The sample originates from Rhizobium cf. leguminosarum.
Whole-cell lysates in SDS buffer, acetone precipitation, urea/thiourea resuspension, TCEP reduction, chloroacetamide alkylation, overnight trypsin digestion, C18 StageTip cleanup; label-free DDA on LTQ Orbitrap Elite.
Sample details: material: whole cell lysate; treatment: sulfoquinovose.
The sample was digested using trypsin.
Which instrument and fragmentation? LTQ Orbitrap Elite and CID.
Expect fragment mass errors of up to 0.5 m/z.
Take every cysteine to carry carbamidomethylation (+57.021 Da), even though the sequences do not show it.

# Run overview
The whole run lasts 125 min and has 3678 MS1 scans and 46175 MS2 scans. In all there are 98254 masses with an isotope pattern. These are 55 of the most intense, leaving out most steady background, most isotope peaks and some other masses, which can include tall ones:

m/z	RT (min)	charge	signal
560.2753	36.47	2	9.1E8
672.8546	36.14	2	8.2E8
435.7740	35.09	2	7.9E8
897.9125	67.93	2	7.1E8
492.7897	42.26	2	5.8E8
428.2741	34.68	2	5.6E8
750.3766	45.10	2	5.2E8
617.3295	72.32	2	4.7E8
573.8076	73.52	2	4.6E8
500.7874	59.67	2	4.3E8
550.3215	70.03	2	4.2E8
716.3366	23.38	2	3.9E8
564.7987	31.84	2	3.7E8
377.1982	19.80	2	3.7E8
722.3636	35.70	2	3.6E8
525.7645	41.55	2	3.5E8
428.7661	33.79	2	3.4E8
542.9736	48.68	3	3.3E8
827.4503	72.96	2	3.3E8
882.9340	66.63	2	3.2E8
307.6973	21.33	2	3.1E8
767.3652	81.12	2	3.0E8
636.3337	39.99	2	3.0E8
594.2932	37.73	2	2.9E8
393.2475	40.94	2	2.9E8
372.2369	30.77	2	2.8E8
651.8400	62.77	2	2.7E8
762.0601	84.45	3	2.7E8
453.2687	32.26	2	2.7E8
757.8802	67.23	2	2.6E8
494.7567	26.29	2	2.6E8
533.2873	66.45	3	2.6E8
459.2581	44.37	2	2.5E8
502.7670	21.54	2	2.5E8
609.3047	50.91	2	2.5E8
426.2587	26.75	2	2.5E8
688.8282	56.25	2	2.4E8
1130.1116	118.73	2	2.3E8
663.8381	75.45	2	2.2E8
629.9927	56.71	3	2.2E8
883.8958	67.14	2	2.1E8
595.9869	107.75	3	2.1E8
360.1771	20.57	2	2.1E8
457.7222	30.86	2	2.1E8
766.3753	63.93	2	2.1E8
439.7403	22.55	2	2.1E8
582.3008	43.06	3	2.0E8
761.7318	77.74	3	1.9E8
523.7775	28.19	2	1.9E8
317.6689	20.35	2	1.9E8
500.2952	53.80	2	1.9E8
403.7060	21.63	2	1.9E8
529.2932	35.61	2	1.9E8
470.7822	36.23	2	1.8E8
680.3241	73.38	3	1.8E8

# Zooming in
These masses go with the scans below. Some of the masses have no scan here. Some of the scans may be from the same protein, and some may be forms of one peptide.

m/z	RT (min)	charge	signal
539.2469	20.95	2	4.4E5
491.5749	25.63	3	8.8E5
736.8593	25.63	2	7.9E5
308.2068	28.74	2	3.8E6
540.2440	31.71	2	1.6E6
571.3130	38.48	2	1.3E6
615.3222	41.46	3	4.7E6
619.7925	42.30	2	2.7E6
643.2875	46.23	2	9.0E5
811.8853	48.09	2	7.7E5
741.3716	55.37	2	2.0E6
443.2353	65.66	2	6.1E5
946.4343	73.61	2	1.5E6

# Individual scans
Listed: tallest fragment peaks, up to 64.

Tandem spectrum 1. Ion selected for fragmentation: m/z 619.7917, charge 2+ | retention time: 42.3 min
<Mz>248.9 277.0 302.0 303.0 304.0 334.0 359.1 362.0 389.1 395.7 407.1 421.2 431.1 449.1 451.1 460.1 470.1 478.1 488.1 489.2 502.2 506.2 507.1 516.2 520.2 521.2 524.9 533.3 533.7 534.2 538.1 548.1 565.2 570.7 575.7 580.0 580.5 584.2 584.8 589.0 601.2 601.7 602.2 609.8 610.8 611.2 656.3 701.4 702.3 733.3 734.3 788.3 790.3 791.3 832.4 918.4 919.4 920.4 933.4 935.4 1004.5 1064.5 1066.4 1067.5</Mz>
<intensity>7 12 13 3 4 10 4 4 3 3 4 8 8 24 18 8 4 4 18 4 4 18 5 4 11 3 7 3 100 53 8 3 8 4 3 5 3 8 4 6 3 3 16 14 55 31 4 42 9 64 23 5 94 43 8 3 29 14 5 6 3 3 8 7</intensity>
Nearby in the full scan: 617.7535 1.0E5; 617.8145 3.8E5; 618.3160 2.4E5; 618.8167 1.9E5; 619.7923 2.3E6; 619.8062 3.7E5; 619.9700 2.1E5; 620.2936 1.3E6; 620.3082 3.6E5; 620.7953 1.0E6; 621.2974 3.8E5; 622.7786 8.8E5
Assigned peaks:
302.0: b3-H2O
304.0: y2
395.7: y7++
421.2: a4
431.1: b4-H2O
449.1: b4
451.1: y3
460.1: y8++
488.1: b5-H2O
489.2: b5-H2O isotope
506.2: b5
507.1: b5 isotope
533.7: y9++
548.1: y4-NH3
565.2: y4
610.8: p-H2O++
656.3: b7-H2O
733.3: y6
734.3: y6 isotope
788.3: b8
790.3: y7
791.3: y7 isotope
918.4: b9-NH3
919.4: y8
920.4: y8 isotope
935.4: b9
1064.5: b10
1066.4: y9
Putative peptide: ATFEGPANFER
Posterior probability: 99%
Source protein: Pentapeptide repeat-containing protein (HLI17_09625, A0A7Y2R389, Rhizobium laguerreae)

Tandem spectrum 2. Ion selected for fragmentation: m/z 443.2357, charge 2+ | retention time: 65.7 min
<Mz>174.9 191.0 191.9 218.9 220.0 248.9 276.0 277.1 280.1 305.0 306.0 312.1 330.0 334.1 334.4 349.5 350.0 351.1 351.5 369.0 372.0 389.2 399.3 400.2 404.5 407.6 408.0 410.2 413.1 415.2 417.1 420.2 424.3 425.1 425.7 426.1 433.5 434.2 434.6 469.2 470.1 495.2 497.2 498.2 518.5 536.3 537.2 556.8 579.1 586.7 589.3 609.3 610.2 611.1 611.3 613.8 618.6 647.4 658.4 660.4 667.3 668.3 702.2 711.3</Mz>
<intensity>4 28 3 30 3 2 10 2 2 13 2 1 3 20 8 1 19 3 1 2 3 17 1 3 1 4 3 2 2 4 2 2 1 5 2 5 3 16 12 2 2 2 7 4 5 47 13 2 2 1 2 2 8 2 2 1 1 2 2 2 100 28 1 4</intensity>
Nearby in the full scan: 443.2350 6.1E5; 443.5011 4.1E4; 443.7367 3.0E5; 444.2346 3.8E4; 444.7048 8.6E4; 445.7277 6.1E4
Assigned peaks:
174.9: y1
191.0: a2
218.9: b2
276.0: y2
334.1: y5++
350.0: b3
351.1: b3 isotope
389.2: y3
407.6: y6++
434.2: p-H2O++
469.2: a4
497.2: b4
536.3: y4
537.2: y4 isotope
610.2: b5
611.1: b5 isotope
667.3: y5
668.3: y5 isotope
711.3: b6
Putative peptide: AFMFLTR
Posterior probability: 99%
Source protein: Pentapeptide repeat-containing protein (HLI17_09625, A0A7Y2R389, Rhizobium laguerreae)

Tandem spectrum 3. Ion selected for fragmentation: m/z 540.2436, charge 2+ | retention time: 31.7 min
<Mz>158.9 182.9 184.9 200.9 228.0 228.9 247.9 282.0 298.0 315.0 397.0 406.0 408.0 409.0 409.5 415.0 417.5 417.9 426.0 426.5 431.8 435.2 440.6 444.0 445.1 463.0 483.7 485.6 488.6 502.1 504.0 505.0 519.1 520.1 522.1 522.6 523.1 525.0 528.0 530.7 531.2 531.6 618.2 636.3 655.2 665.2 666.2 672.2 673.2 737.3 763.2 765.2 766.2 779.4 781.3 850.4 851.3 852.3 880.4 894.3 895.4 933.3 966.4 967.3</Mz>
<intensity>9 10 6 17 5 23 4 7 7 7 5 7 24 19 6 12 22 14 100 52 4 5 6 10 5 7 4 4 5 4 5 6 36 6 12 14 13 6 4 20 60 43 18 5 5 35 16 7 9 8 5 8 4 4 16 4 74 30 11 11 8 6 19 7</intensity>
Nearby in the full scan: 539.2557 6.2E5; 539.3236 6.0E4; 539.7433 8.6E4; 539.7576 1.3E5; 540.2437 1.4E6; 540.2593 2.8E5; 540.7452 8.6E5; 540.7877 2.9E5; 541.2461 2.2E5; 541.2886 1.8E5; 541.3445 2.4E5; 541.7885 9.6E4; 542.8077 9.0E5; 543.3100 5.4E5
Assigned peaks:
158.9: W immonium
200.9: a2
228.9: b2
247.9: y2
397.0: b3-H2O
408.0: y3
415.0: b3
426.0: y6++
483.7: y7++
525.0: b4-H2O
531.2: p-H2O++
655.2: b5-NH3
665.2: y5
666.2: y5 isotope
672.2: b5
851.3: y6
852.3: y6 isotope
933.3: b7
966.4: y7
967.3: y7 isotope
Putative peptide: LDWQECTK
Posterior probability: 99%
Source protein: Pentapeptide repeat-containing protein (HLI17_09625, A0A7Y2R389, Rhizobium laguerreae)

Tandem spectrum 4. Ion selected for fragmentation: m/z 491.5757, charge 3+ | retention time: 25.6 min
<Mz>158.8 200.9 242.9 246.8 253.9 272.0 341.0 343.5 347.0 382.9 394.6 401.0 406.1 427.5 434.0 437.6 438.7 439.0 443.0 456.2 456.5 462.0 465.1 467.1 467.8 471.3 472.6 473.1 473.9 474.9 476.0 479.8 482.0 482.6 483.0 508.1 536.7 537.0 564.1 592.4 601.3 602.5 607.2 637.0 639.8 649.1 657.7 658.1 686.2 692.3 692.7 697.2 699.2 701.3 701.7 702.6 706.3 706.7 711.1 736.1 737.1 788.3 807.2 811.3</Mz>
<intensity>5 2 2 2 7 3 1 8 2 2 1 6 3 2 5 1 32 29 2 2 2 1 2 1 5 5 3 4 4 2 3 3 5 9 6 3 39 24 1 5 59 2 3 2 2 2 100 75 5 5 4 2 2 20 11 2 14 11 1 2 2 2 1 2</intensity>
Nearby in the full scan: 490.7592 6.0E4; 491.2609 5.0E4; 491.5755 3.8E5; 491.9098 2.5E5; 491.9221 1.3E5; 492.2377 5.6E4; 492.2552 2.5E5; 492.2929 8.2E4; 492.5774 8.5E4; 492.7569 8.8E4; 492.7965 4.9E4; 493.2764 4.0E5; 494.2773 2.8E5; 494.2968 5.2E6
Assigned peaks:
434.0: b9++
439.0: y13+++
536.7: y11++
601.3: y12++
657.7: y13++
701.3: y14++
Putative peptide: ASLEGAHAEGANFAK
Posterior probability: 99%
Source protein: Pentapeptide repeat-containing protein (HLI17_09625, A0A7Y2R389, Rhizobium laguerreae)

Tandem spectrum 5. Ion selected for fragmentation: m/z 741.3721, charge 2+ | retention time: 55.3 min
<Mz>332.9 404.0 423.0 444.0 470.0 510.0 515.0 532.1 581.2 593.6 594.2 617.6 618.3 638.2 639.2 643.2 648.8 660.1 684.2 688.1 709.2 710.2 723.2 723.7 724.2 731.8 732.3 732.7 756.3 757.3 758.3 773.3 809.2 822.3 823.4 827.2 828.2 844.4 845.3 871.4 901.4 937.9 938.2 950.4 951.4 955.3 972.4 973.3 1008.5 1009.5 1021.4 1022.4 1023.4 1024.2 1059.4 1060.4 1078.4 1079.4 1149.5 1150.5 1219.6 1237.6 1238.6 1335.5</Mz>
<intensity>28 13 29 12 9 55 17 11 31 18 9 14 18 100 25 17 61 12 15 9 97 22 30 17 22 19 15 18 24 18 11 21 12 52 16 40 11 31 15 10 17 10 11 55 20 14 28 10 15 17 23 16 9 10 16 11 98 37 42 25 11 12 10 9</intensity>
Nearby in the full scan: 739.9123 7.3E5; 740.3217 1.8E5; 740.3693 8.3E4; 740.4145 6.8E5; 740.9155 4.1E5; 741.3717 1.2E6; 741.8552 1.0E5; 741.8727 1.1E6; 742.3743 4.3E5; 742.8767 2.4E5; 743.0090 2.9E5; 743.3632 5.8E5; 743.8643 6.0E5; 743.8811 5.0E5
Assigned peaks:
332.9: b3
404.0: b4
423.0: y3
444.0: b5-NH3
510.0: y4
515.0: b6-NH3
532.1: b6
581.2: y5
638.2: y6
639.2: y6 isotope
643.2: b7-NH3
648.8: y13++
660.1: b7
709.2: y7
710.2: y7 isotope
732.3: p-H2O++
756.3: b8-NH3
773.3: b8
822.3: y8
823.4: y8 isotope
844.4: b9
845.3: b9 isotope
901.4: b10
950.4: y9
951.4: y9 isotope
955.3: b11-NH3
972.4: b11
973.3: b11 isotope
1021.4: y10
1022.4: y10 isotope
1059.4: b12
1078.4: y11
1079.4: y11 isotope
1149.5: y12
1150.5: y12 isotope
1335.5: b14
Putative peptide: ANFAGAQLAGASFEK
Posterior probability: 99%
Source protein: a variant or close relative of Pentapeptide repeat-containing protein (HLI17_09625, A0A7Y2R389, Rhizobium laguerreae)

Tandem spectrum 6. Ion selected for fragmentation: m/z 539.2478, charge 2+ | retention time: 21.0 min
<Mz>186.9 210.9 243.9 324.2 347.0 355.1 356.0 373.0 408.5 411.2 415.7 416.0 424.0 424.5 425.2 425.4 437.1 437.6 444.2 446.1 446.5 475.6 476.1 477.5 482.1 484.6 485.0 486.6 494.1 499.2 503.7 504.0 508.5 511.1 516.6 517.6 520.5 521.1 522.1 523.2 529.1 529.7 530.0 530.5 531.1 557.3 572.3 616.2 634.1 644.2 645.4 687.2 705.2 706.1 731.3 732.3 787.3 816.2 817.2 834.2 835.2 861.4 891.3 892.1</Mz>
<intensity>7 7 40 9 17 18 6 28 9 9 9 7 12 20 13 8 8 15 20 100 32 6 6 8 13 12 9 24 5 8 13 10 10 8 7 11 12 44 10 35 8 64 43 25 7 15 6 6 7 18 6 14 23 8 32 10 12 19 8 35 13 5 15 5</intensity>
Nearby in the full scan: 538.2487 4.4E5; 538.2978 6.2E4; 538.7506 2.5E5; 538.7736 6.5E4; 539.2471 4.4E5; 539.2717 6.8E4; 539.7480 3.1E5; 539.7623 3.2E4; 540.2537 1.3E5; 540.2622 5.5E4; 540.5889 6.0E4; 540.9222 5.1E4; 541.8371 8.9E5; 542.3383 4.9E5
Assigned peaks:
186.9: b2
243.9: y2
347.0: b3
355.1: y3-H2O
356.0: y3-H2O isotope
373.0: y3
416.0: b4-H2O
444.2: y4
446.1: y8++
503.7: y9++
521.1: b5
522.1: b5 isotope
530.0: p-H2O++
557.3: y5
616.2: b6-H2O
634.1: b6
644.2: y6
645.4: y6 isotope
687.2: b7-H2O
705.2: b7
706.1: b7 isotope
731.3: y7
732.3: y7 isotope
816.2: b8-H2O
834.2: b8
835.2: b8 isotope
891.3: y8
Putative peptide: ADCSSLAEPK
Posterior probability: 99%
Source protein: Pentapeptide repeat-containing protein (HLI17_09625, A0A7Y2R389, Rhizobium laguerreae)

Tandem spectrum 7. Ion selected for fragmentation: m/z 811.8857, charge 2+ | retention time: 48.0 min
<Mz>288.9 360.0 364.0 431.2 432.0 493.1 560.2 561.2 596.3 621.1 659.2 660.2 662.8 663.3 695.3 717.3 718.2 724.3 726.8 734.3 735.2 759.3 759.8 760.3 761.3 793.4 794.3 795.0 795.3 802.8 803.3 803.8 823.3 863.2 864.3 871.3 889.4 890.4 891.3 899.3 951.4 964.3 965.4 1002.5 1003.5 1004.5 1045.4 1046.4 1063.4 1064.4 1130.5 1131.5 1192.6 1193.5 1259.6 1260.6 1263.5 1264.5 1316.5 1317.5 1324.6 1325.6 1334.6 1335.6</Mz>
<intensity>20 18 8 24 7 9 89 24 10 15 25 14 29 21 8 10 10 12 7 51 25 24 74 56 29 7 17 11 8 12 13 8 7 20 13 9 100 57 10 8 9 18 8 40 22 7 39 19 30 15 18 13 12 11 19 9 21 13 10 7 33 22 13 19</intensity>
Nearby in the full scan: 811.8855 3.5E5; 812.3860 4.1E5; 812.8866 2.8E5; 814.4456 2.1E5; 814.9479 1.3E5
Assigned peaks:
360.0: y4
364.0: b3
431.2: y5
432.0: y5 isotope
493.1: b4
560.2: y6
561.2: y6 isotope
621.1: b5
659.2: y7
660.2: y7 isotope
717.3: b6-NH3
734.3: b6
735.2: b6 isotope
760.3: y8
761.3: y8 isotope
802.8: p-H2O++
863.2: b7
864.3: b7 isotope
871.3: y9-H2O
889.4: y9
890.4: y9 isotope
964.3: b8
965.4: b8 isotope
1002.5: y10
1003.5: y10 isotope
1045.4: b9-H2O
1063.4: b9
1064.4: b9 isotope
1130.5: y11
1131.5: y11 isotope
1192.6: b10
1193.5: b10 isotope
1259.6: y12
1260.6: y12 isotope
1263.5: b11
1264.5: b11 isotope
1316.5: b12-H2O
1334.6: b12
Putative peptide: AYEEQIETVEAAGGR
Posterior probability: 99%
Source protein: DUF993 family protein (GUK36_12090, A0A444HW82, Rhizobium leguminosarum)

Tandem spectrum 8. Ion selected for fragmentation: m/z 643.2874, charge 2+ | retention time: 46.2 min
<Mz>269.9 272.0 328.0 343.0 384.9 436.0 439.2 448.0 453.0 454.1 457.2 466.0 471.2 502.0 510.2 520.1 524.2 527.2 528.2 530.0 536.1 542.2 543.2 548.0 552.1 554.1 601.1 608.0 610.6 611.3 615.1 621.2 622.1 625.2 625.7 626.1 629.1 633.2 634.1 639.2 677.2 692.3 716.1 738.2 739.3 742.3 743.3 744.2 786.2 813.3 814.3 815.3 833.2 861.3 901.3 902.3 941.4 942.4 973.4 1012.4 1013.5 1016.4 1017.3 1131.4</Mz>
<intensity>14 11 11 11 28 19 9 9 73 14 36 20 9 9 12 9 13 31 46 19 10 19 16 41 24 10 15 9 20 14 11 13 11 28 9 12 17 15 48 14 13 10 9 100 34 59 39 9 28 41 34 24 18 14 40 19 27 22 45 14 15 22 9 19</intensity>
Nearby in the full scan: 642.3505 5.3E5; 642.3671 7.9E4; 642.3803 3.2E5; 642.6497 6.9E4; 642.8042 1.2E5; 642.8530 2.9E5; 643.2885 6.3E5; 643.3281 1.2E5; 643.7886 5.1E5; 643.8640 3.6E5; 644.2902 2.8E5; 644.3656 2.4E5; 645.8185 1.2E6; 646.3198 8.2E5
Assigned peaks:
269.9: b3
272.0: y2-H2O
384.9: b4
436.0: y3-NH3
453.0: y3
454.1: y3 isotope
520.1: a5
530.0: b5-H2O
548.0: b5
552.1: y4
621.2: y5-H2O
629.1: b6-H2O
634.1: p-H2O++
639.2: y5
716.1: b7-H2O
738.2: y6
739.3: y6 isotope
833.2: b8
901.3: y7
902.3: y7 isotope
1016.4: y8
1017.3: y8 isotope
1131.4: y9
Putative peptide: GPDDYVSVYDR
Posterior probability: 99%
Source protein: DUF993 family protein (GUK36_12090, A0A444HW82, Rhizobium leguminosarum)

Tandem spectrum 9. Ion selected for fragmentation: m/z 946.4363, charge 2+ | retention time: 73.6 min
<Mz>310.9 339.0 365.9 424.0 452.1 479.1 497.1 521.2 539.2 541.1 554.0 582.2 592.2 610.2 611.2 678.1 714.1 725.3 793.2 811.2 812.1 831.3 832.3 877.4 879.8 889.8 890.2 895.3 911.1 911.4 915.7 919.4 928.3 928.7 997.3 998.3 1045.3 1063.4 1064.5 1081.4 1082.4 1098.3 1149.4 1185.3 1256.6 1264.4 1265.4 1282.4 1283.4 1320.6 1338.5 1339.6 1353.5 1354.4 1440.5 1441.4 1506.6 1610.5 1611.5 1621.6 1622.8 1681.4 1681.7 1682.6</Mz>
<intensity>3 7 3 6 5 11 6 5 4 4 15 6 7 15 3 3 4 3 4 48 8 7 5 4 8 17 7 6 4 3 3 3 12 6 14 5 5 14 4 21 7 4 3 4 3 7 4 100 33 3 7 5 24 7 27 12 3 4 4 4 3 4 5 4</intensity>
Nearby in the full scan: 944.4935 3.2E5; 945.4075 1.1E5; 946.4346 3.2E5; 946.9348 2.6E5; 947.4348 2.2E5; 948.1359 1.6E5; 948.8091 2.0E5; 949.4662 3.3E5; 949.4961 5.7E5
Assigned peaks:
339.0: b4
452.1: b5
521.2: b6-H2O
539.2: b6
554.0: y5
582.2: a7
592.2: b7-H2O
610.2: b7
611.2: b7 isotope
714.1: y6
793.2: y7-H2O
811.2: y7
812.1: y7 isotope
877.4: b10-H2O
889.8: y17++
895.3: b10
997.3: y8
998.3: y8 isotope
1063.4: b11-H2O
1064.5: b11-H2O isotope
1081.4: b11
1082.4: b11 isotope
1098.3: y9
1185.3: y10
1264.4: y11-H2O
1265.4: y11-H2O isotope
1282.4: y11
1283.4: y11 isotope
1320.6: b13-H2O
1338.5: b13
1339.6: b13 isotope
1353.5: y12
1354.4: y12 isotope
1440.5: y13
1441.4: y13 isotope
1506.6: b15
1610.5: y15
1611.5: y15 isotope
1621.6: b16
1622.8: b16 isotope
1681.7: y16
1682.6: y16 isotope
Putative peptide: LPAGLSAPSTWPCPADHD
Posterior probability: 99%
Source protein: Pentapeptide repeat-containing protein (HLI17_09625, A0A7Y2R389, Rhizobium laguerreae)

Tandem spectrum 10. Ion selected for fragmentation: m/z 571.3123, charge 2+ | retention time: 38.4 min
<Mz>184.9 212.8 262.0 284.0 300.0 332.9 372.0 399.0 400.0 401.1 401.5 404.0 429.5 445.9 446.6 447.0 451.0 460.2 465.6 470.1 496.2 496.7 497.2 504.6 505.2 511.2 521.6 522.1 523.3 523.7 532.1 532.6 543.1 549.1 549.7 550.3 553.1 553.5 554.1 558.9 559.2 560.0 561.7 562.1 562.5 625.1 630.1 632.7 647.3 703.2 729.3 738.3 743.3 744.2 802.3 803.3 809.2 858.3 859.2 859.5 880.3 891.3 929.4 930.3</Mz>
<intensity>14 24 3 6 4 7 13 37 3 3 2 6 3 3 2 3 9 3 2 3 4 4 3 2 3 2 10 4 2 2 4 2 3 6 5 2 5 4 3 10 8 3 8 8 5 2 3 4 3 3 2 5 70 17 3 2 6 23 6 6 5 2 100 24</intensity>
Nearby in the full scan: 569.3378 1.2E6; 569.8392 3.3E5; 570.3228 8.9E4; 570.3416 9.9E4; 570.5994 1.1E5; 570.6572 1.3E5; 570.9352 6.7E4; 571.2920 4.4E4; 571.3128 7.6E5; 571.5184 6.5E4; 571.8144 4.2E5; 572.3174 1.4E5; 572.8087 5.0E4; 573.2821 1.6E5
Assigned peaks:
184.9: a2
212.8: b2
262.0: y2
284.0: b3
332.9: y3
372.0: y7++
399.0: b4
400.0: b4 isotope
404.0: y4
496.2: b5
521.6: y10++
625.1: b6
738.3: b7
743.3: y7
744.2: y7 isotope
809.2: b8
858.3: y8
859.2: y8 isotope
880.3: b9
929.4: y9
930.3: y9 isotope
Putative peptide: VLADPELAASR
Posterior probability: 99%
Source protein: DUF993 family protein (GUK36_12090, A0A444HW82, Rhizobium leguminosarum)

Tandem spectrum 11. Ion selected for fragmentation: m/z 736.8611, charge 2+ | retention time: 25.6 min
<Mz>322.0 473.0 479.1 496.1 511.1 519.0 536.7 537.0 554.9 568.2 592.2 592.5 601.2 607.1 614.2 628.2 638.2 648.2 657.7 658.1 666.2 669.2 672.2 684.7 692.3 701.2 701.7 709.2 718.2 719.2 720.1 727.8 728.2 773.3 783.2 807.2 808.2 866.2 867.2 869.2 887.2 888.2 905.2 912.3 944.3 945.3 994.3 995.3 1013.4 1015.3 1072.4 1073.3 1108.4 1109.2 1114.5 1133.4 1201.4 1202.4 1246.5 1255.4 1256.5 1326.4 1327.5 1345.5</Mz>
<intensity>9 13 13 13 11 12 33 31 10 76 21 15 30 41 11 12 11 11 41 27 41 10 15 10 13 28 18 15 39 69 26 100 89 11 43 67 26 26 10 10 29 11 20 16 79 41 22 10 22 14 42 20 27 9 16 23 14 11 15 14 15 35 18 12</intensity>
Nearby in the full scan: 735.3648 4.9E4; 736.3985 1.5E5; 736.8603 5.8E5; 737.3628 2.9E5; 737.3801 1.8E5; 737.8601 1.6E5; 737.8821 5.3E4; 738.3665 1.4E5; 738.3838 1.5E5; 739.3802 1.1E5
Same neutral mass as scan 4, at another charge and at about the same time. Shared peaks include scan 4's y11++, y12++, y13++ and y14++.
Assigned peaks:
479.1: y4
511.1: b6-H2O
536.7: y11++
601.2: y12++
607.1: y6
628.2: b13++
638.2: a7
648.2: b7-H2O
657.7: y13++
666.2: b7
701.2: y14++
709.2: a8
719.2: b8-H2O or y7-NH3
727.8: p-H2O++
807.2: y8
808.2: y8 isotope
866.2: b9
867.2: b9 isotope
905.2: b10-H2O
944.3: y9
945.3: y9 isotope
994.3: b11
995.3: b11 isotope
1015.3: y10
1072.4: y11
1073.3: y11 isotope
1108.4: b12
1109.2: b12 isotope
1201.4: y12
1202.4: y12 isotope
1255.4: b13
1326.4: b14
1327.5: b14 isotope
Putative peptide: ASLEGAHAEGANFAK
Posterior probability: 99%
Source protein: Pentapeptide repeat-containing protein (HLI17_09625, A0A7Y2R389, Rhizobium laguerreae)

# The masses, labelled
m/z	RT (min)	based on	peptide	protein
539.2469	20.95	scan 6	ADCSSLAEPK	Pentapeptide repeat-containing protein (A0A7Y2R389)
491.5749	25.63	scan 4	ASLEGAHAEGANFAK	Pentapeptide repeat-containing protein (A0A7Y2R389)
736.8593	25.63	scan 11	ASLEGAHAEGANFAK	Pentapeptide repeat-containing protein (A0A7Y2R389)
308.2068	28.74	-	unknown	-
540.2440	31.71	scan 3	LDWQECTK	Pentapeptide repeat-containing protein (A0A7Y2R389)
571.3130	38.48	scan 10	VLADPELAASR	DUF993 family protein (A0A444HW82)
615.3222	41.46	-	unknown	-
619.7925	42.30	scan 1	ATFEGPANFER	Pentapeptide repeat-containing protein (A0A7Y2R389)
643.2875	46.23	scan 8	GPDDYVSVYDR	DUF993 family protein (A0A444HW82)
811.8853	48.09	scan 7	AYEEQIETVEAAGGR	DUF993 family protein (A0A444HW82)
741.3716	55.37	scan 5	ANFAGAQLAGASFEK	a variant or close relative of Pentapeptide repeat-containing protein (A0A7Y2R389)
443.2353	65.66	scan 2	AFMFLTR	Pentapeptide repeat-containing protein (A0A7Y2R389)
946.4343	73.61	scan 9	LPAGLSAPSTWPCPADHD	Pentapeptide repeat-containing protein (A0A7Y2R389)

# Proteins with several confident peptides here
- Scans 1, 2, 3, 4, 5, 6, 9 and 11: 7 peptides of Pentapeptide repeat-containing protein (HLI17_09625, A0A7Y2R389, Rhizobium laguerreae) or of its close relatives.
- Scans 7, 8 and 10: 3 peptides of DUF993 family protein (GUK36_12090, A0A444HW82, Rhizobium leguminosarum). These scans cover residues 137-151, 166-176 and 366-376 of its 387 residues.